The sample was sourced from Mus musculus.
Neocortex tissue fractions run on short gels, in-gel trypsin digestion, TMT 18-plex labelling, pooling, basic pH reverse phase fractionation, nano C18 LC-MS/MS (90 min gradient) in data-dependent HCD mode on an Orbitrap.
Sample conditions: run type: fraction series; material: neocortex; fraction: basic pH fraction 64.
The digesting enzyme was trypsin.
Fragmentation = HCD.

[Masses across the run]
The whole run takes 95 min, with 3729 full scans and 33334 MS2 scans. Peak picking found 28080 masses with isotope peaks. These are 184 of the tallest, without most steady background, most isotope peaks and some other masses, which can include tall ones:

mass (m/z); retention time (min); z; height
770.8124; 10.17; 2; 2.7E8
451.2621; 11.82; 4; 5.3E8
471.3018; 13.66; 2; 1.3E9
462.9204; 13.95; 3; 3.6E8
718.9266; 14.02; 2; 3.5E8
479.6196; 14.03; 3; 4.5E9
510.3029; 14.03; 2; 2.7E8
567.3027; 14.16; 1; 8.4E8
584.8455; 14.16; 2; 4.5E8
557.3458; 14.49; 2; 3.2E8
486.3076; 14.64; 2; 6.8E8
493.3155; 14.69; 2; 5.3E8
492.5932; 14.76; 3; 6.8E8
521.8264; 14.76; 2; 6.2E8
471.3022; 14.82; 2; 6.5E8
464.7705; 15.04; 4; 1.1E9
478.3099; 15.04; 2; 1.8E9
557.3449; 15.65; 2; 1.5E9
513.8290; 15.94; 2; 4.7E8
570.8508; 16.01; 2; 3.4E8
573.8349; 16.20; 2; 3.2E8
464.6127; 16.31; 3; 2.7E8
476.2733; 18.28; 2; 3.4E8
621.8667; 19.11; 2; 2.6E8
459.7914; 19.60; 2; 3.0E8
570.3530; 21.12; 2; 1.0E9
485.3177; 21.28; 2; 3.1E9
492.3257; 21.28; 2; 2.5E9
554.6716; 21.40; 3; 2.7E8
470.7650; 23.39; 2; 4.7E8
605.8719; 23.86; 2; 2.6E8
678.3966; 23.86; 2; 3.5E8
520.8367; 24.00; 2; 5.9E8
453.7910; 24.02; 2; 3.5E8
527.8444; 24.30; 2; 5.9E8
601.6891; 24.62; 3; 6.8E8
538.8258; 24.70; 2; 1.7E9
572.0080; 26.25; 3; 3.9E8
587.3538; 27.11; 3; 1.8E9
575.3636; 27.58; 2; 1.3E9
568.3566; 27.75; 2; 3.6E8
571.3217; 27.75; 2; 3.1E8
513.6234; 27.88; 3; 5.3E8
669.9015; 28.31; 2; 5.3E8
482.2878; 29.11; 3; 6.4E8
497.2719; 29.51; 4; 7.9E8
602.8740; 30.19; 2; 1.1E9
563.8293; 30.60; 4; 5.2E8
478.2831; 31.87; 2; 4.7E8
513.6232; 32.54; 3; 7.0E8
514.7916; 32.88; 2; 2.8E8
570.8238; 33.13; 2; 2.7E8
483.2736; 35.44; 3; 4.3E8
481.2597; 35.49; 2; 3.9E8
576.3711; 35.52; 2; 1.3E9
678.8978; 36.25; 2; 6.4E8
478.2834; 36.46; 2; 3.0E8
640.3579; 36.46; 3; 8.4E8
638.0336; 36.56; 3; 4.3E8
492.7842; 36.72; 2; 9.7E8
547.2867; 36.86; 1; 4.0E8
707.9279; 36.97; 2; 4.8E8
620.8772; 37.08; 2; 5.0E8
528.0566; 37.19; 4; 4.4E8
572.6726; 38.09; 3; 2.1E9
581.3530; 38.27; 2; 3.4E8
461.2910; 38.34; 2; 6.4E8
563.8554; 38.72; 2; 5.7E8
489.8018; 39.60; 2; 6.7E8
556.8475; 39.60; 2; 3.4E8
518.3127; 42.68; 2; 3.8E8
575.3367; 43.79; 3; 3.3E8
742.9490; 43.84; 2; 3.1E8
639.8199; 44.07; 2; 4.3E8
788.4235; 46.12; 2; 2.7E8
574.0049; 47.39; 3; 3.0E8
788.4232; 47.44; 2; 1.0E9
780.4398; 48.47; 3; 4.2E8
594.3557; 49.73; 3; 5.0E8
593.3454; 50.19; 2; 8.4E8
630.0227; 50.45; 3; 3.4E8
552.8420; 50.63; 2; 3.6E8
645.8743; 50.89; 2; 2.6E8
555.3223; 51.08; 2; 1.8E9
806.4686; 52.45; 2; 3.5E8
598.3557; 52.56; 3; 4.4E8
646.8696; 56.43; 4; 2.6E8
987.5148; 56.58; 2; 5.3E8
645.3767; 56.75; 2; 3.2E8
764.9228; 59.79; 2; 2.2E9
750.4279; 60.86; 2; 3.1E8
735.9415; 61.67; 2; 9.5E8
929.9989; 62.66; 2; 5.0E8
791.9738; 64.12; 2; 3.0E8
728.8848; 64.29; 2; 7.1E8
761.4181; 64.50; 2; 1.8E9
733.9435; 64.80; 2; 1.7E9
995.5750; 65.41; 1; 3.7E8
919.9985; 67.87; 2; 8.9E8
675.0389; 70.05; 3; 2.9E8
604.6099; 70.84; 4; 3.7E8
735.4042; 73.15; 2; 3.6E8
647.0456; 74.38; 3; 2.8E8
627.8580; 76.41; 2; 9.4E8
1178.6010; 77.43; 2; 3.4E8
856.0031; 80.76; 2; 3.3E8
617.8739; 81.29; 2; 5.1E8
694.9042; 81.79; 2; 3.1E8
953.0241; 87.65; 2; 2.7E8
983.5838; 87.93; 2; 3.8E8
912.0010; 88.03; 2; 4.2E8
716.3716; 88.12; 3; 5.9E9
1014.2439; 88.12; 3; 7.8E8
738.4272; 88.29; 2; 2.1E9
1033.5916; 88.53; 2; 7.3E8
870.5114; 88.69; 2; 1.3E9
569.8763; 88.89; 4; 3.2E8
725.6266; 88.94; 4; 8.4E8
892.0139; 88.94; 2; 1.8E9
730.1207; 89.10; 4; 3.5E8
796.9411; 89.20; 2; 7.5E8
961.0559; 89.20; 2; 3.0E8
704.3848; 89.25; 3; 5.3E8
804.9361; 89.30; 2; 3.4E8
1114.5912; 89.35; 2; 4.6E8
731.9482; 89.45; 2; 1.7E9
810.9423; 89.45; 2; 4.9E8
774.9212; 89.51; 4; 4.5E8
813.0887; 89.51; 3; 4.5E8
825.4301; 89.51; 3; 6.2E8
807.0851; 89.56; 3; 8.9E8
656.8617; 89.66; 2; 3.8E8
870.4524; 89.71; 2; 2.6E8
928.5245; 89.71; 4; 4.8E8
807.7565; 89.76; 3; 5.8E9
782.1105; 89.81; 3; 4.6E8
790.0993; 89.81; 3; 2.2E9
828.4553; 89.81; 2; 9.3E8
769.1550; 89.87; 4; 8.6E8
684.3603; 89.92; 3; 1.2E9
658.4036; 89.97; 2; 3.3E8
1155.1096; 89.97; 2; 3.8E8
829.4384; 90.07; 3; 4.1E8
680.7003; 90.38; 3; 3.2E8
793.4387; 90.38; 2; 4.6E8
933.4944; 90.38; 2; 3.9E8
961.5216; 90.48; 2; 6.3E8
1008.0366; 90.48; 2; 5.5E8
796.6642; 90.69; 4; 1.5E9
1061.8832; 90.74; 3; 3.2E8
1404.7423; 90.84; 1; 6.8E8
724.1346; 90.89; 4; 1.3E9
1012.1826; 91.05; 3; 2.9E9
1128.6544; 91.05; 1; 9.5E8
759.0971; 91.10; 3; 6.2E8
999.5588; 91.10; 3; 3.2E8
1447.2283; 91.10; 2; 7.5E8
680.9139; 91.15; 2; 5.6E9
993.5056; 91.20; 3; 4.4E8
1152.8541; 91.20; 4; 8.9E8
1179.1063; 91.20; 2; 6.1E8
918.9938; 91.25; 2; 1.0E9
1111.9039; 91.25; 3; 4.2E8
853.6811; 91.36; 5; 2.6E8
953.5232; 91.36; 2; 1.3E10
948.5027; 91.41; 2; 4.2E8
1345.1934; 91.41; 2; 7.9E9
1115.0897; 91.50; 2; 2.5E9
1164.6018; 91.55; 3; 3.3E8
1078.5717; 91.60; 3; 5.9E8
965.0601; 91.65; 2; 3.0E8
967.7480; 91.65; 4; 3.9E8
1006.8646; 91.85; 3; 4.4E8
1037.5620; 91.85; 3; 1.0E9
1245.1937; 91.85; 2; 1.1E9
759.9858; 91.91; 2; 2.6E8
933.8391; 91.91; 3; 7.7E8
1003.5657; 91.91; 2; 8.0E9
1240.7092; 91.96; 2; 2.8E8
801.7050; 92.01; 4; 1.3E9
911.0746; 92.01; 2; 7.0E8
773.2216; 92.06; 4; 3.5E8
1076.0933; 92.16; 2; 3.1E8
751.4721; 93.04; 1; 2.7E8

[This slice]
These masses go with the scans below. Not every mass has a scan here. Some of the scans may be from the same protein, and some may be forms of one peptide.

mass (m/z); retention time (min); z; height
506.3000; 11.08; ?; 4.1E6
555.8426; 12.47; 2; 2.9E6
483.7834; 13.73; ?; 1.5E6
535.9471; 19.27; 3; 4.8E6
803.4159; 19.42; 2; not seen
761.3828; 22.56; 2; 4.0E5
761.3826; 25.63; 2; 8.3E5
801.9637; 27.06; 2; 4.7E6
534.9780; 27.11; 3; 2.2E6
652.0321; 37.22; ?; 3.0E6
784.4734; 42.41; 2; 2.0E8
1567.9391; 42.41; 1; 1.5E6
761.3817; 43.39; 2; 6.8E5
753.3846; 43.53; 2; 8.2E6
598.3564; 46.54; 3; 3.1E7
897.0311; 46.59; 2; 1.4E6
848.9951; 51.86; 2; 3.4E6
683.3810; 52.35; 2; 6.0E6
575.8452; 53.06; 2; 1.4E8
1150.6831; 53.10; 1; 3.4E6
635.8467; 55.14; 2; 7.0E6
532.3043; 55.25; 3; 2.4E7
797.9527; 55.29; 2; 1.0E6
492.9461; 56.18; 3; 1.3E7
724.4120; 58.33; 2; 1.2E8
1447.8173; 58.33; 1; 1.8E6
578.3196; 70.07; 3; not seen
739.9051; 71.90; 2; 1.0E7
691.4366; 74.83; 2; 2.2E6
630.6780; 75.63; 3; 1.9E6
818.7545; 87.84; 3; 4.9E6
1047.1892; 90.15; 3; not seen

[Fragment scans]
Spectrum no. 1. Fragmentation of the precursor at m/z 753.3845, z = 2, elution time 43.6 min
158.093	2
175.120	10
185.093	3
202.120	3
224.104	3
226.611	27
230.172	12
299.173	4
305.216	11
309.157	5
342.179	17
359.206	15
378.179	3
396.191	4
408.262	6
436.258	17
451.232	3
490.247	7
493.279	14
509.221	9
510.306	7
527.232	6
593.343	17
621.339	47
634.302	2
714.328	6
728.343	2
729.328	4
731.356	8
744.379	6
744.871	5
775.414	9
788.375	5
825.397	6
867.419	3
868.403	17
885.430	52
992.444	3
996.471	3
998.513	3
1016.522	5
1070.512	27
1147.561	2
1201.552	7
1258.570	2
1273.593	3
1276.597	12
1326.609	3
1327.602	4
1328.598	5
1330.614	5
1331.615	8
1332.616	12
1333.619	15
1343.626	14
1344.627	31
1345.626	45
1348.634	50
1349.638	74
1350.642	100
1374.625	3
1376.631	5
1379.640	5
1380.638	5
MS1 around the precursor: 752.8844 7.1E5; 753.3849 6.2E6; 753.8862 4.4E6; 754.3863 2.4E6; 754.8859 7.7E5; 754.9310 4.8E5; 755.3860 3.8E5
Candidate peptides:
1. [TMTpro]-MGQPGPGSMPSR, almost certain
Source protein: Ataxin-2 (Atxn2, O70305)
Explained peaks:
* 158.093 = y1-NH3+
* 175.120 = y1+
* 305.216 = tag ion
* 309.157 = int(PGPG)
* 342.179 = y3-NH3+
* 359.206 = y3+
* 396.191 = int(PGPGS)
* 408.262 = a1+
* 436.258 = b1+
* 490.247 = y4+
* 493.279 = b2+
* 527.232 = int(PGPGSM)
* 593.343 = a3+
* 621.339 = b3+
* 634.302 = y6+
* 714.328 = y7-NH3+
* 731.356 = y7+
* 744.379 = precursor-H2O++
* 744.871 = precursor-NH3++
* 775.414 = b5+
* 788.375 = y8+
* 867.419 = y9-H2O+
* 868.403 = y9-NH3+
* 885.430 = y9+
* 996.471 = y10-NH3+
* 998.513 = b8-H2O+
* 1016.522 = b8+
* 1070.512 = y11+
* 1147.561 = b9+

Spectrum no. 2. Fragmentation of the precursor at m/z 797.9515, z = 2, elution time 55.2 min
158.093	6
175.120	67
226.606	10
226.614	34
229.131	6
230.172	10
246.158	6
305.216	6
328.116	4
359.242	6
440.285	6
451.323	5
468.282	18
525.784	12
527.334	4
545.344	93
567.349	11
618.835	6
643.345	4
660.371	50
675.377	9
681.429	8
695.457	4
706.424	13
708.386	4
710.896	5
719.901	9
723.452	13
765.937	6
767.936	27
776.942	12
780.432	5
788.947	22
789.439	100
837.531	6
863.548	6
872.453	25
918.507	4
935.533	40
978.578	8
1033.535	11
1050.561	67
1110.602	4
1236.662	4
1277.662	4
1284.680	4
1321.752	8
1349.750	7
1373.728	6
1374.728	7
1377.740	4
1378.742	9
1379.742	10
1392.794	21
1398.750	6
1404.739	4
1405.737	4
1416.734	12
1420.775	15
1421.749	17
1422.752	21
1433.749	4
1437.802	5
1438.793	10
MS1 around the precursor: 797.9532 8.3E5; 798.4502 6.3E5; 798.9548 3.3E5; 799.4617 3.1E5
Candidate peptides:
1. [TMTpro]-YVRPDDVSLAR, almost certain
Source protein: Importin-4 (Ipo4, Q8VI75)
Explained peaks:
* 158.093 = y1-NH3+
* 175.120 = y1+
* 229.131 = y2-NH3+
* 246.158 = y2+
* 305.216 = tag ion
* 328.116 = int(PDD)
* 359.242 = y3+
* 440.285 = a1+
* 468.282 = b1+
* 525.784 = b6++
* 527.334 = y5-H2O+
* 545.344 = y5+
* 567.349 = b2+
* 618.835 = b8++
* 643.345 = y6-NH3+
* 660.371 = y6+
* 675.377 = b9++
* 695.457 = a3+
* 706.424 = b3-NH3+
* 710.896 = b10++
* 723.452 = b3+
* 788.947 = precursor-H2O++
* 789.439 = precursor-NH3++
* 872.453 = y8+
* 918.507 = b5-NH3+
* 935.533 = b5+
* 1033.535 = b6-NH3+
* 1050.561 = b6+
* 1110.602 = y10-NH3+
* 1236.662 = b8+
* 1321.752 = a9+
* 1349.750 = b9+
* 1392.794 = a10+
* 1420.775 = b10+

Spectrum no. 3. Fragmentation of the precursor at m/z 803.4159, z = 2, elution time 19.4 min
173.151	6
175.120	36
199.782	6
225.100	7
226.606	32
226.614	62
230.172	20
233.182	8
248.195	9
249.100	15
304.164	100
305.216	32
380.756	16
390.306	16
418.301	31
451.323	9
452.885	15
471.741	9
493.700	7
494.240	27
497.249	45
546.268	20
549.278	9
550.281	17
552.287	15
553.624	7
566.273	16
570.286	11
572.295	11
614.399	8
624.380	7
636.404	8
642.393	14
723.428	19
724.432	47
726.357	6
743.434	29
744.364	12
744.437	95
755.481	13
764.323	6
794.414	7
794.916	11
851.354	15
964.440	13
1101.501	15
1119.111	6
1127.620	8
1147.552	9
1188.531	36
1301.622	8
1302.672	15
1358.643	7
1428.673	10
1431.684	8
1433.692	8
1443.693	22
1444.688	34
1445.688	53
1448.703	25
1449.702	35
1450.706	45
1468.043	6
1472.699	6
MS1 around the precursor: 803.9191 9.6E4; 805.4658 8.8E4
Candidate peptides:
1. [TMTpro]-ISHLSGSGSGDER, almost certain
Source protein: RNA-binding protein 15 (Rbm15, Q0VBL3)
Explained peaks:
* 175.120 = y1+
* 304.164 = y2+
* 305.216 = tag ion
* 390.306 = a1+
* 418.301 = b1+
* 614.399 = a3+
* 624.380 = b3-H2O+
* 642.393 = b3+
* 755.481 = b4+
* 764.323 = y8+
* 794.414 = precursor-H2O++
* 794.916 = precursor-H2O++ M+1
* 851.354 = y9+
* 964.440 = y10+
* 1101.501 = y11+
* 1188.531 = y12+
* 1302.672 = b11+

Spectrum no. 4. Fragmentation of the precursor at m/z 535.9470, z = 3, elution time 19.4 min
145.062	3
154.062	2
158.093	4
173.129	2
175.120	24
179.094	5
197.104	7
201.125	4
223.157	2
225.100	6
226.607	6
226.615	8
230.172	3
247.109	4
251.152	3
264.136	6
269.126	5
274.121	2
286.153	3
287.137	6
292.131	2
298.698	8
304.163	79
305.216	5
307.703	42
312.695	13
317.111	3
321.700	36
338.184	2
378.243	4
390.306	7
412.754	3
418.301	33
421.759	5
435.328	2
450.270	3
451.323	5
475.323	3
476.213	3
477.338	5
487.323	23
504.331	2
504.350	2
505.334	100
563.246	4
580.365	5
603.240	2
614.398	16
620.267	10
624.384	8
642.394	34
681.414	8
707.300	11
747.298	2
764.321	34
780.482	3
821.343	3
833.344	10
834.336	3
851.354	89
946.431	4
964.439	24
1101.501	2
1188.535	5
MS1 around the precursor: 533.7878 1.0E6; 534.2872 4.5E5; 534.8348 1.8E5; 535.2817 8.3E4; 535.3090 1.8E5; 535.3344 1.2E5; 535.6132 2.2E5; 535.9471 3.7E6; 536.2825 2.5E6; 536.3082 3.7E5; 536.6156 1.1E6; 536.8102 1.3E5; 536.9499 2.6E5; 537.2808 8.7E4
The same neutral mass as scan 3, at another charge and at about the same time. The peaks in common include that scan's b3+, y1+, y2+, y8+, y9+, y10+, y11+ and y12+.
Candidate peptides:
1. [TMTpro]-ISHLSGSGSGDER, almost certain
Source protein: RNA-binding protein 15 (Rbm15, Q0VBL3)
Explained peaks:
* 145.062 = int(SG)
* 158.093 = y1-NH3+
* 173.129 = int(LS-CO)
* 175.120 = y1+
* 197.104 = int(SH-CO)
* 201.125 = int(LS)
* 223.157 = int(HL-CO)
* 225.100 = int(SH)
* 251.152 = int(HL)
* 286.153 = y2-H2O+
* 287.137 = y2-NH3+
* 304.163 = y2+
* 305.216 = tag ion
* 312.695 = b3-H2O++
* 317.111 = int(GSGD)
* 321.700 = b3++
* 338.184 = int(SHL)
* 378.243 = b4++
* 390.306 = a1+
* 412.754 = b5-H2O++
* 418.301 = b1+
* 421.759 = b5++
* 450.270 = b6++
* 476.213 = y4+
* 477.338 = a2+
* 487.323 = b2-H2O+
* 505.334 = b2+
* 563.246 = y5+
* 603.240 = y6-NH3+
* 614.398 = a3+
* 620.267 = y6+
* 624.384 = b3-H2O+
* 642.394 = b3+
* 707.300 = y7+
* 747.298 = y8-NH3+
* 764.321 = y8+
* 833.344 = y9-H2O+
* 851.354 = y9+
* 946.431 = y10-H2O+
* 964.439 = y10+
* 1101.501 = y11+
* 1188.535 = y12+

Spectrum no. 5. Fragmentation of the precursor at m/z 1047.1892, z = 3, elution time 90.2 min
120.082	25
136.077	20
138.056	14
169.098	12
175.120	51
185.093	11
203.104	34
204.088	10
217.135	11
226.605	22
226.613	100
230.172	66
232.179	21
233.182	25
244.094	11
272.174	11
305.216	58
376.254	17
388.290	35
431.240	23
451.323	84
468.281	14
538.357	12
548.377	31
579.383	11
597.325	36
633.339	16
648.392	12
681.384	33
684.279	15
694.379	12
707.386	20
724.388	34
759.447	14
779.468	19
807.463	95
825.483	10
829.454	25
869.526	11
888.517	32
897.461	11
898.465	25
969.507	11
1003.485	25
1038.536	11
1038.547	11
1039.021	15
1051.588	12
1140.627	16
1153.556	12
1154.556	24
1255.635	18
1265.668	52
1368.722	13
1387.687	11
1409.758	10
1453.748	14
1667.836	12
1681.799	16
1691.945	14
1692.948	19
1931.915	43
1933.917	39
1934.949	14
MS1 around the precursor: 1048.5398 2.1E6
Candidate peptides:
1. [TMTpro]-YEPIPFSASM[Oxidation]NESTPTGITDHIAQGR, highly likely
Source protein: Isoform 3 of OCIA domain-containing protein 1 (Ociad1, Q9CRD0-3)
Explained peaks:
* 120.082 = immonium F
* 136.077 = immonium Y
* 175.120 = y1+
* 305.216 = tag ion
* 431.240 = y4+
* 468.281 = b1+
* 597.325 = b2+
* 633.339 = y12++
* 681.384 = y6+
* 694.379 = b3+
* 779.468 = a4+
* 807.463 = b4+
* 897.461 = y8+
* 1051.588 = b6+
* 1265.668 = y12+
* 1453.748 = y14+

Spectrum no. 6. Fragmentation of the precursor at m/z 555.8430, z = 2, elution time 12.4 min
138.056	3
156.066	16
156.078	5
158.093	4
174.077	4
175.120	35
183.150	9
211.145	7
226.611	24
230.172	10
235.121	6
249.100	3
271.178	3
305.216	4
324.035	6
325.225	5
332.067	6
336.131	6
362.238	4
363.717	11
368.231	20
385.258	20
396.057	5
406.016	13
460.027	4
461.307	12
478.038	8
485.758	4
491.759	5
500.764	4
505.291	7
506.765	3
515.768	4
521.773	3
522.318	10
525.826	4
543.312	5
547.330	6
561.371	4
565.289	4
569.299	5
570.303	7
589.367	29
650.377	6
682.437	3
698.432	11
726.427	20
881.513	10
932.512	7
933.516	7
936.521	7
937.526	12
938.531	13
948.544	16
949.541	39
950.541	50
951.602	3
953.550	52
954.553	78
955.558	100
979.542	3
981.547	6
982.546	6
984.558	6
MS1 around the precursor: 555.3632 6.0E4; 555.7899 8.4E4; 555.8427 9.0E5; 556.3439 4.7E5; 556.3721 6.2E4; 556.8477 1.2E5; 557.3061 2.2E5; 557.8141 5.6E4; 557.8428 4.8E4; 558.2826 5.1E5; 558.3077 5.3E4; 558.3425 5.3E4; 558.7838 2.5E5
Candidate peptides:
1. [TMTpro]-GVQHPLR, almost certain
Source protein: Vacuolar protein sorting-associated protein 35 (Vps35, Q9EQH3)
Explained peaks:
* 158.093 = y1-NH3+
* 175.120 = y1+
* 271.178 = y2-NH3+
* 305.216 = tag ion
* 362.238 = b1+
* 363.717 = b4++
* 368.231 = y3-NH3+
* 385.258 = y3+
* 461.307 = b2+
* 505.291 = y4-NH3+
* 522.318 = y4+
* 547.330 = precursor-NH3++
* 561.371 = a3+
* 589.367 = b3+
* 650.377 = y5+
* 698.432 = a4+
* 726.427 = b4+

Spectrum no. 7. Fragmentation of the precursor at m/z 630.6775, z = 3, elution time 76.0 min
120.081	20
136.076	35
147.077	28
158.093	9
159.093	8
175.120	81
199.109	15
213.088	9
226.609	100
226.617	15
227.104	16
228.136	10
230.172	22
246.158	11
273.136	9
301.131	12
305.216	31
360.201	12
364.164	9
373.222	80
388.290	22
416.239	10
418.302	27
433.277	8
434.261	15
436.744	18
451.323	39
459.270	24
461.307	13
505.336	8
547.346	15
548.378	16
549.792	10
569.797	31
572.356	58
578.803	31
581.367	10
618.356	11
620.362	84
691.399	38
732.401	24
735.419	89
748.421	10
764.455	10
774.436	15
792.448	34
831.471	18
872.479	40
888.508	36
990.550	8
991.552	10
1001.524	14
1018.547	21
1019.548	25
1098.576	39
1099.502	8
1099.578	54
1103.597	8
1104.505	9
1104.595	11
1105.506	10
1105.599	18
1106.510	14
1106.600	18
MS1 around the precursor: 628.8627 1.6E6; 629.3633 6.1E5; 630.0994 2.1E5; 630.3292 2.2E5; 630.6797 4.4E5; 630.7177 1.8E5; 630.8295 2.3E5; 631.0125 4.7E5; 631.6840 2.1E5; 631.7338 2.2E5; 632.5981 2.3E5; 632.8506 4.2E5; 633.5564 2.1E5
Candidate peptides:
1. [TMTpro]-LSDATPEHYLVQGR, almost certain
Source protein: Paladin (Pald1, P70261)
Explained peaks:
* 136.076 = immonium Y
* 158.093 = y1-NH3+
* 175.120 = y1+
* 199.109 = int(TP)
* 227.104 = int(PE)
* 228.136 = int(VQ)
* 273.136 = int(HY-CO)
* 301.131 = int(HY)
* 305.216 = tag ion
* 360.201 = y3+
* 364.164 = int(PEH)
* 418.302 = b1+
* 436.744 = y7++
* 459.270 = y4+
* 505.336 = b2+
* 549.792 = y9++
* 572.356 = y5+
* 620.362 = b3+
* 691.399 = b4+
* 735.419 = y6+
* 764.455 = a5+
* 774.436 = b5-H2O+
* 792.448 = b5+
* 872.479 = y7+
* 990.550 = a7+
* 991.552 = a7+ M+1
* 1001.524 = y8+
* 1018.547 = b7+
* 1019.548 = b7+ M+1
* 1098.576 = y9+

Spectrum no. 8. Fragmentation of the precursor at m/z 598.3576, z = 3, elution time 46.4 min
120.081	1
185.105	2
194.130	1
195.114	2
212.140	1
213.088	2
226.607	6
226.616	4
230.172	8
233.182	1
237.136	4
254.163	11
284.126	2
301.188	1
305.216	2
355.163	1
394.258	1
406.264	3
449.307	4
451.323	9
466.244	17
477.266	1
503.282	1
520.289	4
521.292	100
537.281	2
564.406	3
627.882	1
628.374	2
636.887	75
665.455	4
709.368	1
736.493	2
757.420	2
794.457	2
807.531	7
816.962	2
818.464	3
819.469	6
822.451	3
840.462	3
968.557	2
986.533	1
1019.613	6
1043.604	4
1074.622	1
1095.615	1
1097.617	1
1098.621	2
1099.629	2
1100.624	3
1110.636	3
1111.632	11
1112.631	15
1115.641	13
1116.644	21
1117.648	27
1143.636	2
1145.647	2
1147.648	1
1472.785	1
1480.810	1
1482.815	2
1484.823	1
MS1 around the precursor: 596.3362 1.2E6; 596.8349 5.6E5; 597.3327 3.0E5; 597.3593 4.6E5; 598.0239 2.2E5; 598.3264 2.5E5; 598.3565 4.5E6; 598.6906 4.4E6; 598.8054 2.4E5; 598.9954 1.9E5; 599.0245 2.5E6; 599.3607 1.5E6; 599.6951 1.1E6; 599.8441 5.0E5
Candidate peptides:
1. [TMTpro]-TDPRPDAATIK[TMTpro], almost certain
Source protein: Tripeptidyl-peptidase 2 (Tpp2, Q64514)
Explained peaks:
* 213.088 = int(DP)
* 254.163 = int(PR)
* 284.126 = int(PDA)
* 305.216 = tag ion
* 355.163 = int(PDAA)
* 406.264 = b1+
* 451.323 = y1+
* 466.244 = int(DPRP)
* 503.282 = b2-H2O+
* 521.292 = b2+
* 537.281 = int(PRPDA)
* 564.406 = y2+
* 627.882 = y9-H2O++
* 628.374 = y9-NH3++
* 636.887 = y9++
* 665.455 = y3+
* 736.493 = y4+
* 757.420 = b4-NH3+
* 807.531 = y5+
* 986.533 = b6+
* 1019.613 = y7+

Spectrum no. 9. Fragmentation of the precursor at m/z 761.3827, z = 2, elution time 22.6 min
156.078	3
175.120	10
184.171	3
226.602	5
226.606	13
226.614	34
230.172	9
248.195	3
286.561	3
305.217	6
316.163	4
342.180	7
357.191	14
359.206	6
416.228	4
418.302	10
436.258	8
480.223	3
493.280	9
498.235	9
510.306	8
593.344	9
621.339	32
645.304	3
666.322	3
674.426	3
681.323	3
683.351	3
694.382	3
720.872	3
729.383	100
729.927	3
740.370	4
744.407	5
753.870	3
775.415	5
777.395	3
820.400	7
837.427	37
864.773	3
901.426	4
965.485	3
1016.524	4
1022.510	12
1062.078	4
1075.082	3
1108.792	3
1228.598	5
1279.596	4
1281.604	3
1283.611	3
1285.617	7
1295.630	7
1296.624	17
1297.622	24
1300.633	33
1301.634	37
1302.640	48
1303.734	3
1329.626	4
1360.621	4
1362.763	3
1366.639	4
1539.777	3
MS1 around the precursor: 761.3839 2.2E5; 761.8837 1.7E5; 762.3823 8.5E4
Against scan 1, this peptide measures about 16.00 Da heavier. The peaks in common include scan 1's b1+, b2+, b3+, b5+, b8+, y1+ and y3+. Moved by the same mass: that scan's y9+ to 901.426.
Candidate peptides:
1. [TMTpro]-MGQPGPGSM[Oxidation]PSR, almost certain
Source protein: Ataxin-2 (Atxn2, O70305)
Explained peaks:
* 175.120 = y1+
* 305.217 = tag ion
* 342.180 = y3-NH3+
* 359.206 = y3+
* 436.258 = b1+
* 493.280 = b2+
* 593.344 = a3+
* 621.339 = b3+
* 683.351 = y7-CH4SO+
* 729.383 = precursor-CH4SO++
* 740.370 = y8-CH4SO+
* 775.415 = b5+
* 837.427 = y9-CH4SO+
* 901.426 = y9+
* 965.485 = y10-CH4SO+
* 1016.524 = b8+
* 1022.510 = y11-CH4SO+
* 1329.626 = b11-H2O+

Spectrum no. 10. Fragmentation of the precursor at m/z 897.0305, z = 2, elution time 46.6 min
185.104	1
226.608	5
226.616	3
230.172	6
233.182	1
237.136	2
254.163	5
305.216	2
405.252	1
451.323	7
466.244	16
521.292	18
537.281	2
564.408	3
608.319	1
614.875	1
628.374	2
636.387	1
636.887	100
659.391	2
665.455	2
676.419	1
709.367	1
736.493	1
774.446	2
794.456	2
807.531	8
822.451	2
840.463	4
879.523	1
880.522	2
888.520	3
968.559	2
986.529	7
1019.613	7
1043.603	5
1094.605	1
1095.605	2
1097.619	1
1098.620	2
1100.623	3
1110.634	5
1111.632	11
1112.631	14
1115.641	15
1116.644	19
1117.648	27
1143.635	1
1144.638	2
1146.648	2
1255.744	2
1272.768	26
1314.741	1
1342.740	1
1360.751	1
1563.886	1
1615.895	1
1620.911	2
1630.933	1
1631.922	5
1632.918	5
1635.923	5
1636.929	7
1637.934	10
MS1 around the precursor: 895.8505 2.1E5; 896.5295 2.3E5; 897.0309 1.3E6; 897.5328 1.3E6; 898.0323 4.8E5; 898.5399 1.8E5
The same neutral mass as scan 8, in a different charge state and at about the same time. The peaks in common include that scan's b6+, y1+, y2+, y3+, y4+, y5+, y7+ and y9++.
Candidate peptides:
1. [TMTpro]-TDPRPDAATIK[TMTpro], almost certain
Source protein: Tripeptidyl-peptidase 2 (Tpp2, Q64514)
Explained peaks:
* 254.163 = int(PR)
* 305.216 = tag ion
* 451.323 = y1+
* 466.244 = int(DPRP)
* 521.292 = b2+
* 537.281 = int(PRPDA)
* 564.408 = y2+
* 608.319 = int(PRPDAA)
* 628.374 = y9-NH3++
* 636.887 = y9++
* 665.455 = y3+
* 736.493 = y4+
* 774.446 = b4+
* 807.531 = y5+
* 888.520 = precursor-NH3++
* 986.529 = b6+
* 1019.613 = y7+
* 1255.744 = y9-NH3+
* 1272.768 = y9+
* 1314.741 = a10+
* 1342.740 = b10+

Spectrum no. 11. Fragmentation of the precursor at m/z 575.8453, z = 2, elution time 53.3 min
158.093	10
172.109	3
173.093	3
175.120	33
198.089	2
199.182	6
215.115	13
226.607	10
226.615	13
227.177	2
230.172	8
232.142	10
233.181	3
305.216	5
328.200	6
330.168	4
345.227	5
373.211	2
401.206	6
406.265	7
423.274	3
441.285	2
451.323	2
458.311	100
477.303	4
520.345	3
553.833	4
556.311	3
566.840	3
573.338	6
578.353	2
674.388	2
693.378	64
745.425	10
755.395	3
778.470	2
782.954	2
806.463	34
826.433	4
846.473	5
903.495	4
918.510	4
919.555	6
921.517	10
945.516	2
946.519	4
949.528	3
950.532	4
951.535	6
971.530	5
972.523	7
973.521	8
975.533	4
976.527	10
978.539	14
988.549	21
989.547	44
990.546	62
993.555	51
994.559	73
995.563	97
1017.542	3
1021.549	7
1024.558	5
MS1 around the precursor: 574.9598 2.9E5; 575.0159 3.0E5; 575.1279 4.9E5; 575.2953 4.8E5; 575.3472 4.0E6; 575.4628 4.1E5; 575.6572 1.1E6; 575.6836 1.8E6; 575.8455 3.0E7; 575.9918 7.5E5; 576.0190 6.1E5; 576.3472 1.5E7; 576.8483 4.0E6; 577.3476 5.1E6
Candidate peptides:
1. [TMTpro]-TATDLIGR, almost certain
Source protein: WD repeat-containing protein 7 (Wdr7, Q920I9)
Explained peaks:
* 158.093 = y1-NH3+
* 175.120 = y1+
* 215.115 = y2-NH3+
* 232.142 = y2+
* 305.216 = tag ion
* 328.200 = y3-NH3+
* 330.168 = int(TDL)
* 345.227 = y3+
* 401.206 = int(ATDL)
* 406.265 = b1+
* 441.285 = y4-NH3+
* 458.311 = y4+
* 477.303 = b2+
* 556.311 = y5-NH3+
* 566.840 = precursor-H2O++
* 573.338 = y5+
* 578.353 = b3+
* 674.388 = y6+
* 693.378 = b4+
* 745.425 = y7+
* 778.470 = a5+
* 806.463 = b5+
* 919.555 = b6+

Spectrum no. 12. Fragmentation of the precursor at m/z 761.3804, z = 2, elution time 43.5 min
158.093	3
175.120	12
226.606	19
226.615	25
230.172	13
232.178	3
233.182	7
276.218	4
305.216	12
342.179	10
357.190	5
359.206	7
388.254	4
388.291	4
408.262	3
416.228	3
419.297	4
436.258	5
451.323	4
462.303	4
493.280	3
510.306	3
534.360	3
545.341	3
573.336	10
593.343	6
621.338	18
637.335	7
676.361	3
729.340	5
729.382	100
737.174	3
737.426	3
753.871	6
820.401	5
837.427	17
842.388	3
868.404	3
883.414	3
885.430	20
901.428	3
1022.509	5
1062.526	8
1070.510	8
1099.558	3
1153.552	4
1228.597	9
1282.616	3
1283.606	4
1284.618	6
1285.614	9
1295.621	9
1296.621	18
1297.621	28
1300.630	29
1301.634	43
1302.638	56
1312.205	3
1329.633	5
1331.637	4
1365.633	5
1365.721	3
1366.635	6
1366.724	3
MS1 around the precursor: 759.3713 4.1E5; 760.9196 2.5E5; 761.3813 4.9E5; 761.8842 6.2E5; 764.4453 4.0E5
Same precursor as scan 9, but 21 min later. Shared peaks include that scan's b1+, b2+, b3+, y1+, y3+ and y9+.
Candidate peptides:
1. [TMTpro]-MGQPGPGSM[Oxidation]PSR, about even
2. [TMTpro]-M[Oxidation]GQPGPGSMPSR, less likely
Source protein: Ataxin-2 (Atxn2, O70305)
Explained peaks, assuming the first:
* 158.093 = y1-NH3+
* 175.120 = y1+
* 305.216 = tag ion
* 342.179 = y3-NH3+
* 359.206 = y3+
* 408.262 = a1+
* 436.258 = b1+
* 493.280 = b2+
* 593.343 = a3+
* 621.338 = b3+
* 729.340 = y7-H2O+
* 729.382 = precursor-CH4SO++
* 837.427 = y9-CH4SO+
* 883.414 = y9-H2O+
* 901.428 = y9+
* 1022.509 = y11-CH4SO+
* 1099.558 = b9-CH4SO+
* 1329.633 = b11-H2O+

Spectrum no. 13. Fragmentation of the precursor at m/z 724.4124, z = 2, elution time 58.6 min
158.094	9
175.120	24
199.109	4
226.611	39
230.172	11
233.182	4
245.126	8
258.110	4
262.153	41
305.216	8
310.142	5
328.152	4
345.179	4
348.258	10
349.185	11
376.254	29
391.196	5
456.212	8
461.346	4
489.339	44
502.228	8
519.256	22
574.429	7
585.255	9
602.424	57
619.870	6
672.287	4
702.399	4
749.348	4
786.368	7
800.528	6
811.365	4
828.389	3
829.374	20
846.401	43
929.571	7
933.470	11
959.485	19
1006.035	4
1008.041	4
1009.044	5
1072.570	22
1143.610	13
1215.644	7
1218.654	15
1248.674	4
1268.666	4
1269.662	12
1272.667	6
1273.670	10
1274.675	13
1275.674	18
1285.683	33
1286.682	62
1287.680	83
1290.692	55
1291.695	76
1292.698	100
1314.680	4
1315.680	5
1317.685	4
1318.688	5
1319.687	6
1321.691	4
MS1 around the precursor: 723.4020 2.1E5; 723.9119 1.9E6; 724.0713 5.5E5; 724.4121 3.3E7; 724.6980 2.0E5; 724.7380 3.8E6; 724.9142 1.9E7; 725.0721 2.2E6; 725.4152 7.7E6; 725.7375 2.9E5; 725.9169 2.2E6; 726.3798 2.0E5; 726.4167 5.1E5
Candidate peptides:
1. [TMTpro]-ALLPTEQESR, almost certain
Source protein: PHD finger protein 24 (Phf24, Q80TL4)
Explained peaks:
* 158.094 = y1-NH3+
* 175.120 = y1+
* 245.126 = y2-NH3+
* 262.153 = y2+
* 305.216 = tag ion
* 310.142 = int(PTE-H2O)
* 328.152 = int(PTE)
* 348.258 = a1+
* 376.254 = b1+
* 391.196 = y3+
* 456.212 = int(PTEQ)
* 461.346 = a2+
* 489.339 = b2+
* 502.228 = y4-NH3+
* 519.256 = y4+
* 574.429 = a3+
* 585.255 = int(PTEQE)
* 602.424 = b3+
* 672.287 = int(PTEQES)
* 749.348 = y6+
* 800.528 = b5+
* 828.389 = y7-H2O+
* 829.374 = y7-NH3+
* 846.401 = y7+
* 929.571 = b6+
* 959.485 = y8+
* 1072.570 = y9+

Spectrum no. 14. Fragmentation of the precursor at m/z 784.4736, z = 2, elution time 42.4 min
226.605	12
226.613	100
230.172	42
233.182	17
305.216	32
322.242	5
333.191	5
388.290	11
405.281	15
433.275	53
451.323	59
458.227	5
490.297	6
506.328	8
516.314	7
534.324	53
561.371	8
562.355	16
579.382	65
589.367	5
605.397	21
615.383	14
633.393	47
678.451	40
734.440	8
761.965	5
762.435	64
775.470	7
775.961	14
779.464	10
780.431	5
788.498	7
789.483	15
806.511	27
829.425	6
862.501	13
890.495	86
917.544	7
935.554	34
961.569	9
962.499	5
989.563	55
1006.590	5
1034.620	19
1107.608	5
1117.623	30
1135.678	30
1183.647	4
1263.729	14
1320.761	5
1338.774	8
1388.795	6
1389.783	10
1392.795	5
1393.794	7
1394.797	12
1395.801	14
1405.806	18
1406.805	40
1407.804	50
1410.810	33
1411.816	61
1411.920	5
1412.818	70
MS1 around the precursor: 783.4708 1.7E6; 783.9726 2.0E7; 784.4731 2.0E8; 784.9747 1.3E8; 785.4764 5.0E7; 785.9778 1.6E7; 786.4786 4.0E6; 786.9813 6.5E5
Candidate peptides:
1. [TMTpro]-QTVEQVQK[TMTpro], almost certain
Source protein: PHD finger protein 24 (Phf24, Q80TL4)
Explained peaks:
* 305.216 = tag ion
* 405.281 = a1+
* 433.275 = b1+
* 451.323 = y1+
* 458.227 = int(TVEQ)
* 506.328 = a2+
* 516.314 = b2-H2O+
* 534.324 = b2+
* 561.371 = y2-H2O+
* 562.355 = y2-NH3+
* 579.382 = y2+
* 605.397 = a3+
* 615.383 = b3-H2O+
* 633.393 = b3+
* 678.451 = y3+
* 734.440 = a4+
* 762.435 = b4+
* 775.470 = precursor-H2O++
* 775.961 = precursor-NH3++
* 788.498 = y4-H2O+
* 789.483 = y4-NH3+
* 806.511 = y4+
* 862.501 = a5+
* 890.495 = b5+
* 917.544 = y5-H2O+
* 935.554 = y5+
* 961.569 = a6+
* 989.563 = b6+
* 1034.620 = y6+
* 1117.623 = b7+
* 1135.678 = y7+

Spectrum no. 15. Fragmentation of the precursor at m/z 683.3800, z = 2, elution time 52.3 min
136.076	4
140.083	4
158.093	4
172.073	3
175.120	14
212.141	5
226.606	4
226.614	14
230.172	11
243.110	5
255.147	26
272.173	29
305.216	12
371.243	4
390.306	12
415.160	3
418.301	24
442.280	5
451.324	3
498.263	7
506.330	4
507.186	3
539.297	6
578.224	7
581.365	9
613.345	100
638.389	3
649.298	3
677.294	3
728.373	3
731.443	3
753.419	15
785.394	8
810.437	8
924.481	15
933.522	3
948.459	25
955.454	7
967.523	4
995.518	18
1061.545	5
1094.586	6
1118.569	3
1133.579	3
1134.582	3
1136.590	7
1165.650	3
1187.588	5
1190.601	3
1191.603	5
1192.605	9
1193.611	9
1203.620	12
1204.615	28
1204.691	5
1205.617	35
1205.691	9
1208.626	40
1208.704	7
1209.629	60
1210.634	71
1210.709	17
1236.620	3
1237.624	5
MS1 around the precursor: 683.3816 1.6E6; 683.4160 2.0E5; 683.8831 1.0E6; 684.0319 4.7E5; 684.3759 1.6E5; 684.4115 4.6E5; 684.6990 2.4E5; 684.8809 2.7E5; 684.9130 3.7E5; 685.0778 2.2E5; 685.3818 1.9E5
Candidate peptides:
1. [TMTpro]-IYGDGNAVPR, almost certain
Source protein: Bifunctional UDP-N-acetylglucosamine 2-epimerase/N-acetylmannosamine kinase (Gne, Q91WG8)
Explained peaks:
* 136.076 = immonium Y
* 158.093 = y1-NH3+
* 172.073 = int(GN)
* 175.120 = y1+
* 243.110 = int(GNA)
* 255.147 = y2-NH3+
* 272.173 = y2+
* 305.216 = tag ion
* 371.243 = y3+
* 390.306 = a1+
* 418.301 = b1+
* 442.280 = y4+
* 539.297 = y5-NH3+
* 581.365 = b2+
* 613.345 = y6+
* 638.389 = b3+
* 728.373 = y7+
* 753.419 = b4+
* 785.394 = y8+
* 810.437 = b5+
* 924.481 = b6+
* 948.459 = y9+
* 967.523 = a7+
* 995.518 = b7+
* 1094.586 = b8+

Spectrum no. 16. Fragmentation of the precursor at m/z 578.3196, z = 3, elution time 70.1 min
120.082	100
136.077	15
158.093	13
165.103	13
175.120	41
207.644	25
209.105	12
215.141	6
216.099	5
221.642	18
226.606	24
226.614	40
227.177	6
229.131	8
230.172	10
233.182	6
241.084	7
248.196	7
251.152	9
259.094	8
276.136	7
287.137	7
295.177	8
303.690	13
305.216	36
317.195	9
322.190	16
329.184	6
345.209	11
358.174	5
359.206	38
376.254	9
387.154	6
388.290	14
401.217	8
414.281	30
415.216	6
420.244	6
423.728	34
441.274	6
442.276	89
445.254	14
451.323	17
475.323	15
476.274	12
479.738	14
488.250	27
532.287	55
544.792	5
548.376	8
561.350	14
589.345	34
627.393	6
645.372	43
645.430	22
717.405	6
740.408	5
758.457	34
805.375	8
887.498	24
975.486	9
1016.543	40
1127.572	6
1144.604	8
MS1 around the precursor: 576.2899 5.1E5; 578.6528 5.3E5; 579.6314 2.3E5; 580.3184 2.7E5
Candidate peptides:
1. [TMTpro]-HFQEELLSQAAR, almost certain
Source protein: Vacuolar protein sorting 13D (Vps13d, B1ART2)
Explained peaks:
* 120.082 = immonium F
* 158.093 = y1-NH3+
* 175.120 = y1+
* 216.099 = int(SQ)
* 221.642 = b1++
* 227.177 = int(LL)
* 229.131 = y2-NH3+
* 241.084 = int(EE-H2O)
* 259.094 = int(EE)
* 276.136 = int(FQ)
* 287.137 = int(SQA)
* 295.177 = b2++
* 305.216 = tag ion
* 317.195 = y3+
* 329.184 = int(LSQ)
* 358.174 = int(SQAA)
* 359.206 = b3++
* 387.154 = int(QEE)
* 414.281 = a1+
* 415.216 = b4-NH3++
* 423.728 = b4++
* 442.276 = b1+
* 445.254 = y4+
* 479.738 = b5-NH3++
* 488.250 = b5++
* 532.287 = y5+
* 544.792 = b6++
* 561.350 = a2+
* 589.345 = b2+
* 645.372 = y6+
* 717.405 = b3+
* 758.457 = y7+
* 887.498 = y8+
* 975.486 = b5+
* 1016.543 = y9+
* 1127.572 = y10-NH3+
* 1144.604 = y10+

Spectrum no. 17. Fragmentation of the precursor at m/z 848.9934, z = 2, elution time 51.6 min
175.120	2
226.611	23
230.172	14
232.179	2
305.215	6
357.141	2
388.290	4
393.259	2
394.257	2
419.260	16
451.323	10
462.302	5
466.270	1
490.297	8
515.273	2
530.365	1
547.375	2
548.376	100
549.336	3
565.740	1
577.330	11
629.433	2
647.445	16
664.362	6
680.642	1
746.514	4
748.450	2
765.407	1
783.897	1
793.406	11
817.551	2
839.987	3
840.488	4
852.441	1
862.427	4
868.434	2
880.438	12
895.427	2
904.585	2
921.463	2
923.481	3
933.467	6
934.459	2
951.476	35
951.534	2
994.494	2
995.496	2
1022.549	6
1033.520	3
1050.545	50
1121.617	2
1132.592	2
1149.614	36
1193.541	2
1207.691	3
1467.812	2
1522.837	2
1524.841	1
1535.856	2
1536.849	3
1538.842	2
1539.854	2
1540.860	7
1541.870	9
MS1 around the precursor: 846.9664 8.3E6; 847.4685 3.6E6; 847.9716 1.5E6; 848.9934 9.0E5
Candidate peptides:
1. [TMTpro]-NASSESAVVPK[TMTpro], almost certain
Source protein: Vacuolar protein sorting 13D (Vps13d, B1ART2)
Explained peaks:
* 305.215 = tag ion
* 419.260 = b1+
* 451.323 = y1+
* 462.302 = a2+
* 490.297 = b2+
* 530.365 = y2-H2O+
* 548.376 = y2+
* 549.336 = a3+
* 577.330 = b3+
* 629.433 = y3-H2O+
* 647.445 = y3+
* 664.362 = b4+
* 746.514 = y4+
* 765.407 = a5+
* 793.406 = b5+
* 817.551 = y5+
* 839.987 = precursor-H2O++
* 840.488 = precursor-NH3++
* 852.441 = a6+
* 862.427 = b6-H2O+
* 880.438 = b6+
* 904.585 = y6+
* 923.481 = a7+
* 933.467 = b7-H2O+
* 951.476 = b7+
* 1022.549 = a8+
* 1033.520 = b8-NH3+
* 1050.545 = b8+
* 1121.617 = a9+
* 1132.592 = b9-NH3+
* 1149.614 = b9+
* 1207.691 = y9+

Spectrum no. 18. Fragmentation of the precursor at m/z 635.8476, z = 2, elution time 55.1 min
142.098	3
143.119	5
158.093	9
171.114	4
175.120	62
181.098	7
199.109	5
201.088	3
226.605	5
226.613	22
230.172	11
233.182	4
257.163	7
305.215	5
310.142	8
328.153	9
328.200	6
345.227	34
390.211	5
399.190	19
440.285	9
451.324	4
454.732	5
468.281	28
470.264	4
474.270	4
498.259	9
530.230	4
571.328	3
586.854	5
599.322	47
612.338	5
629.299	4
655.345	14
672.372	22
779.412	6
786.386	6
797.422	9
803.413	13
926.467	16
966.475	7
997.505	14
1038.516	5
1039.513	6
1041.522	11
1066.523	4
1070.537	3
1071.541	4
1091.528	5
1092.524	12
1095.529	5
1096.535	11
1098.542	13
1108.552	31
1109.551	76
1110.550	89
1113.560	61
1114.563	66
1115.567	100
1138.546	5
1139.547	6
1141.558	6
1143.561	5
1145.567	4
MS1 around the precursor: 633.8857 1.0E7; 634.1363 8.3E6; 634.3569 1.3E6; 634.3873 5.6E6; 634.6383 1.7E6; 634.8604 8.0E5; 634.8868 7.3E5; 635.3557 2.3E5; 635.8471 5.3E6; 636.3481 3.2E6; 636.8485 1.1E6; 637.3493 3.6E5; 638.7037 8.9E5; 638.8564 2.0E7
Candidate peptides:
1. [TMTpro]-YMPTEAVR, almost certain
Source protein: Isoform 2 of Voltage-gated potassium channel KCNC1 (Kcnc1, P15388-3)
Explained peaks:
* 158.093 = y1-NH3+
* 175.120 = y1+
* 257.163 = y2-NH3+
* 305.215 = tag ion
* 310.142 = int(PTE-H2O)
* 328.153 = int(PTE)
* 328.200 = y3-NH3+
* 345.227 = y3+
* 399.190 = int(PTEA)
* 440.285 = a1+
* 468.281 = b1+
* 474.270 = y4+
* 498.259 = int(PTEAV)
* 571.328 = a2+
* 599.322 = b2+
* 655.345 = y6-NH3+
* 672.372 = y6+
* 779.412 = b4-H2O+
* 786.386 = y7-NH3+
* 797.422 = b4+
* 803.413 = y7+
* 926.467 = b5+
* 997.505 = b6+

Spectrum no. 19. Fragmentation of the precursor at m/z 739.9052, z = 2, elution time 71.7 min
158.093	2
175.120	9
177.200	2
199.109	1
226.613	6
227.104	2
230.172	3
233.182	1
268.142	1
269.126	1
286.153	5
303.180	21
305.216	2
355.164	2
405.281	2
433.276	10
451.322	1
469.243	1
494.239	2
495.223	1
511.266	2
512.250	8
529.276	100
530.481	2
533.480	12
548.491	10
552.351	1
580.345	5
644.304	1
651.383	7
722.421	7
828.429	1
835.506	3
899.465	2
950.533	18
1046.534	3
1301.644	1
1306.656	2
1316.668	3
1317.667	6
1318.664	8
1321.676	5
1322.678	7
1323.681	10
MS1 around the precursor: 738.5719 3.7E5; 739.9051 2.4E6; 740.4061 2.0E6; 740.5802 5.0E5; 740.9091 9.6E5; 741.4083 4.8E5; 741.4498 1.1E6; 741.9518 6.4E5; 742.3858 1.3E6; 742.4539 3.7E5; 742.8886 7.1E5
Candidate peptides:
1. [TMTpro]-QFAALDPEQR, almost certain
Source protein: PHD finger protein 24 (Phf24, Q80TL4)
Explained peaks:
* 158.093 = y1-NH3+
* 175.120 = y1+
* 199.109 = int(PE-CO)
* 227.104 = int(PE)
* 286.153 = y2-NH3+
* 303.180 = y2+
* 305.216 = tag ion
* 355.164 = int(PEQ)
* 405.281 = a1+
* 433.276 = b1+
* 511.266 = y4-H2O+
* 512.250 = y4-NH3+
* 529.276 = y4+
* 552.351 = a2+
* 580.345 = b2+
* 644.304 = y5+
* 651.383 = b3+
* 722.421 = b4+
* 828.429 = y7+
* 835.506 = b5+
* 899.465 = y8+
* 950.533 = b6+
* 1046.534 = y9+

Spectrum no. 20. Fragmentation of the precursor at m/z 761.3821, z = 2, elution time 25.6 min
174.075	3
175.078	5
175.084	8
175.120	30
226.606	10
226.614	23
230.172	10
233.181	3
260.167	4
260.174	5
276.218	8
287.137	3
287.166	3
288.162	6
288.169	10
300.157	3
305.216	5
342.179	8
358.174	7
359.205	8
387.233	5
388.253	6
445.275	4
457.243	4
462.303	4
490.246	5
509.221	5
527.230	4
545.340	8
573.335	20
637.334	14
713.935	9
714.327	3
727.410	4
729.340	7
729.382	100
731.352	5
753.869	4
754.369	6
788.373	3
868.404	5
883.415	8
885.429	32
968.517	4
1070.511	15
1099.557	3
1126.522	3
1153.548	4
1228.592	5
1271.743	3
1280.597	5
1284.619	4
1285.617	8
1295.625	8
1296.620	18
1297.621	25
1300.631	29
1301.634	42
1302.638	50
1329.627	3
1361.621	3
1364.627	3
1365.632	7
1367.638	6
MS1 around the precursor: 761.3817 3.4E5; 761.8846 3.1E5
Against scan 1, this peptide measures about 16.00 Da heavier. Shared peaks include scan 1's y1+, y3+, y4+, y7+, y8+, y9+ and y11+. Shifted by that mass: that scan's b3+ to 637.334.
Candidate peptides:
1. [TMTpro]-M[Oxidation]GQPGPGSMPSR, almost certain
Source protein: Ataxin-2 (Atxn2, O70305)
Explained peaks:
* 175.120 = y1+
* 305.216 = tag ion
* 342.179 = y3-NH3+
* 359.205 = y3+
* 445.275 = b2-CH4SO+
* 490.246 = y4+
* 573.335 = b3-CH4SO+
* 637.334 = b3+
* 714.327 = y7-NH3+
* 727.410 = b5-CH4SO+
* 729.382 = precursor-CH4SO++
* 731.352 = y7+
* 788.373 = y8+
* 868.404 = y9-NH3+
* 885.429 = y9+
* 968.517 = b8-CH4SO+
* 1070.511 = y11+
* 1099.557 = b9-CH4SO+
* 1329.627 = b11-H2O+

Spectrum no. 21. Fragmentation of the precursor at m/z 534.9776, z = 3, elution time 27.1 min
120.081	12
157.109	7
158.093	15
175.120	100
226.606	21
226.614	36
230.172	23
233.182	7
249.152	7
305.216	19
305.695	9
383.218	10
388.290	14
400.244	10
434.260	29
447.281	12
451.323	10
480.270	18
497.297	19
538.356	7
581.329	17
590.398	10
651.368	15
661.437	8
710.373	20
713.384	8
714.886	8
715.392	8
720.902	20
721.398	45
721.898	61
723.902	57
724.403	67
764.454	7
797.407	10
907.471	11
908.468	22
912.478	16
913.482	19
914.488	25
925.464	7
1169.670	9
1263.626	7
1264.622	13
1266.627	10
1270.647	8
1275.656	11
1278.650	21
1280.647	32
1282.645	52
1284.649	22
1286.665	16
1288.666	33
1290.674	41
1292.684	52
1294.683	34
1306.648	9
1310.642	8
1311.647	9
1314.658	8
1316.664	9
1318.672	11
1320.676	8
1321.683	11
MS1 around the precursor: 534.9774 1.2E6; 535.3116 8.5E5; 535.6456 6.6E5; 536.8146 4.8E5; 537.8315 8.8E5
Candidate peptides:
1. [TMTpro]-EFESQAK[TMTpro]R, almost certain
Source protein: Heterogeneous nuclear ribonucleoprotein L-like (Hnrnpll, Q921F4)
Explained peaks:
* 120.081 = immonium F
* 157.109 = y1-H2O+
* 158.093 = y1-NH3+
* 175.120 = y1+
* 305.216 = tag ion
* 434.260 = b1+
* 447.281 = y5++
* 581.329 = b2+
* 590.398 = y2-NH3+
* 661.437 = y3-NH3+
* 710.373 = b3+
* 797.407 = b4+
* 925.464 = b5+
* 1169.670 = y7+

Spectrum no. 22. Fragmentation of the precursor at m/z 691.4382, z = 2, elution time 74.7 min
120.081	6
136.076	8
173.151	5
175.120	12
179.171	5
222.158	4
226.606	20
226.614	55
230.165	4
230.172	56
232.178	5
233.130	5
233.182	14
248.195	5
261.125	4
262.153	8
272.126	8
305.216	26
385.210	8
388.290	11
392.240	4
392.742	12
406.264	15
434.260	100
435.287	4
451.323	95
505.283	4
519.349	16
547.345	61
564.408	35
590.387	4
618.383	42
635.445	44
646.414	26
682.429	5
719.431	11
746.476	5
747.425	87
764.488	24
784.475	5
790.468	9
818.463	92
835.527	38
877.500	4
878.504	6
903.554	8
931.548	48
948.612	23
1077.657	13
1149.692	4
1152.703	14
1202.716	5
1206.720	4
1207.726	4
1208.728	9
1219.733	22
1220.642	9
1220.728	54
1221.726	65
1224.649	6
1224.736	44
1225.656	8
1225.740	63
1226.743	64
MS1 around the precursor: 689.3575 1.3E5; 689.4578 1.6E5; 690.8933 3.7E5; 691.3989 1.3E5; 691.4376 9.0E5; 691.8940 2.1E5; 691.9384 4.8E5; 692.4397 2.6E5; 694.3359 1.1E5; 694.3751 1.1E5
Candidate peptides:
1. [TMTpro]-EIAEAIK[TMTpro], almost certain
Source protein: 45 kDa calcium-binding protein (Sdf4, Q61112)
Explained peaks:
* 272.126 = int(AEA)
* 305.216 = tag ion
* 385.210 = int(IAEA)
* 406.264 = a1+
* 434.260 = b1+
* 451.323 = y1+
* 519.349 = a2+
* 547.345 = b2+
* 564.408 = y2+
* 590.387 = a3+
* 618.383 = b3+
* 635.445 = y3+
* 682.429 = precursor-H2O++
* 719.431 = a4+
* 746.476 = y4-H2O+
* 747.425 = b4+
* 764.488 = y4+
* 790.468 = a5+
* 818.463 = b5+
* 835.527 = y5+
* 903.554 = a6+
* 931.548 = b6+
* 948.612 = y6+

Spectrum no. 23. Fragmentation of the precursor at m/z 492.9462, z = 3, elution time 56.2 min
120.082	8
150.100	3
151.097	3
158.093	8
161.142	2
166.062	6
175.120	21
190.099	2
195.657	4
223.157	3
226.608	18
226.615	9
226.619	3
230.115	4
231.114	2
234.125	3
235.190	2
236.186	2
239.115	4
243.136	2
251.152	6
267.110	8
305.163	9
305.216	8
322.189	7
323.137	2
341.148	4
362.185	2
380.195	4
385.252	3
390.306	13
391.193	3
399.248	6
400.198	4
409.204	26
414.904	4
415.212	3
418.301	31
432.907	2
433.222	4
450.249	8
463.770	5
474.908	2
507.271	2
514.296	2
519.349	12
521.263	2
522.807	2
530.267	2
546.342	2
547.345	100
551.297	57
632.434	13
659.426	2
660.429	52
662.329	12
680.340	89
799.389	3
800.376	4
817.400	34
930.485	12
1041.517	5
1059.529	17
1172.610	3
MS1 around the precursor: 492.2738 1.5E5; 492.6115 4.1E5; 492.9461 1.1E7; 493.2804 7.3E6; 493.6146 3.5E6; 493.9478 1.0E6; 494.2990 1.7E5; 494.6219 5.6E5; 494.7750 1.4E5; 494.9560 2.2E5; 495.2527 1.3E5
Candidate peptides:
1. [TMTpro]-IELHETQFR, almost certain
Source protein: Calcipressin-2 (Rcan2, Q9JHG2)
Explained peaks:
* 120.082 = immonium F
* 158.093 = y1-NH3+
* 175.120 = y1+
* 223.157 = int(LH-CO)
* 230.115 = int(TQ)
* 239.115 = int(HE-CO)
* 243.136 = int(EL)
* 251.152 = int(LH)
* 267.110 = int(HE)
* 305.163 = y2-NH3+
* 305.216 = tag ion
* 322.189 = y2+
* 362.185 = int(ELH-H2O)
* 380.195 = int(ELH)
* 390.306 = a1+
* 399.248 = b4++
* 400.198 = y6-H2O++
* 409.204 = y6++
* 418.301 = b1+
* 433.222 = y3-NH3+
* 450.249 = y3+
* 463.770 = b5++
* 514.296 = b6++
* 519.349 = a2+
* 521.263 = y8-H2O++
* 530.267 = y8++
* 547.345 = b2+
* 551.297 = y4+
* 632.434 = a3+
* 660.429 = b3+
* 662.329 = y5-H2O+
* 680.340 = y5+
* 799.389 = y6-H2O+
* 800.376 = y6-NH3+
* 817.400 = y6+
* 930.485 = y7+
* 1041.517 = y8-H2O+
* 1059.529 = y8+

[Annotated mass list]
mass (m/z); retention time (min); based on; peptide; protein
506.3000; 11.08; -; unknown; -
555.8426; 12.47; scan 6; [TMTpro]-GVQHPLR; Vps35
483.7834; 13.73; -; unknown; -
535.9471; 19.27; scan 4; [TMTpro]-ISHLSGSGSGDER; Rbm15
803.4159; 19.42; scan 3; [TMTpro]-ISHLSGSGSGDER; Rbm15
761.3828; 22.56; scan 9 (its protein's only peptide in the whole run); [TMTpro]-MGQPGPGSM[Oxidation]PSR; Atxn2 (rests on one peptide)
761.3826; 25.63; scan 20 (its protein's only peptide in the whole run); [TMTpro]-M[Oxidation]GQPGPGSMPSR; Atxn2 (rests on one peptide)
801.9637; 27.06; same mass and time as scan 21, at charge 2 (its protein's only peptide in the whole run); [TMTpro]-EFESQAK[TMTpro]R; Hnrnpll (rests on one peptide)
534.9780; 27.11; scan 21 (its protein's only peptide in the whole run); [TMTpro]-EFESQAK[TMTpro]R; Hnrnpll (rests on one peptide)
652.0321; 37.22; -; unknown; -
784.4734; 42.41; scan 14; [TMTpro]-QTVEQVQK[TMTpro]; Phf24
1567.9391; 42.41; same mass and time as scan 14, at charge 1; [TMTpro]-QTVEQVQK[TMTpro]; Phf24
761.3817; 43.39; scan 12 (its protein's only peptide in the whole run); [TMTpro]-MGQPGPGSM[Oxidation]PSR (site uncertain); Atxn2 (rests on one peptide)
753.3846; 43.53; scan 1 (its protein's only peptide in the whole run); [TMTpro]-MGQPGPGSMPSR; Atxn2 (rests on one peptide)
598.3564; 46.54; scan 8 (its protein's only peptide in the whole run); [TMTpro]-TDPRPDAATIK[TMTpro]; Tpp2 (rests on one peptide)
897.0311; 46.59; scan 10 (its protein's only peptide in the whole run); [TMTpro]-TDPRPDAATIK[TMTpro]; Tpp2 (rests on one peptide)
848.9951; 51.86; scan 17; [TMTpro]-NASSESAVVPK[TMTpro]; Vps13d
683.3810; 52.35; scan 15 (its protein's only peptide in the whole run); [TMTpro]-IYGDGNAVPR; Gne (rests on one peptide)
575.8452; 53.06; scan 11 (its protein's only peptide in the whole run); [TMTpro]-TATDLIGR; Wdr7 (rests on one peptide)
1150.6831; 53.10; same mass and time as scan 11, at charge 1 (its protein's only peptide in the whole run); [TMTpro]-TATDLIGR; Wdr7 (rests on one peptide)
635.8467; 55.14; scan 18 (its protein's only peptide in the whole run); [TMTpro]-YMPTEAVR; Kcnc1 (rests on one peptide)
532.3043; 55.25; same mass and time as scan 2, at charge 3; [TMTpro]-YVRPDDVSLAR; Ipo4
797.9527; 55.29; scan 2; [TMTpro]-YVRPDDVSLAR; Ipo4
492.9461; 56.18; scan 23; [TMTpro]-IELHETQFR; Rcan2
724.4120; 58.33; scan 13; [TMTpro]-ALLPTEQESR; Phf24
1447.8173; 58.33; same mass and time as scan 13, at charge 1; [TMTpro]-ALLPTEQESR; Phf24
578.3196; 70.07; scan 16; [TMTpro]-HFQEELLSQAAR; Vps13d
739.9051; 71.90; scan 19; [TMTpro]-QFAALDPEQR; Phf24
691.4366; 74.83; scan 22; [TMTpro]-EIAEAIK[TMTpro]; Sdf4
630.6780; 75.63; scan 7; [TMTpro]-LSDATPEHYLVQGR; Pald1
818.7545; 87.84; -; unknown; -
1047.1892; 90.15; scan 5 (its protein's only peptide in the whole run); [TMTpro]-YEPIPFSASM[Oxidation]NESTPTGITDHIAQGR; Ociad1 (rests on one peptide)

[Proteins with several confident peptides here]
- Scans 13, 14 and 19: 3 peptides of PHD finger protein 24 (Phf24, Q80TL4). These scans cover residues 9-16, 251-260 and 360-369 of its 400 residues.
- Scans 16 and 17: 2 peptides of Vacuolar protein sorting 13D (Vps13d, B1ART2). These scans cover residues 2433-2443 and 4054-4065 of its 4390 residues.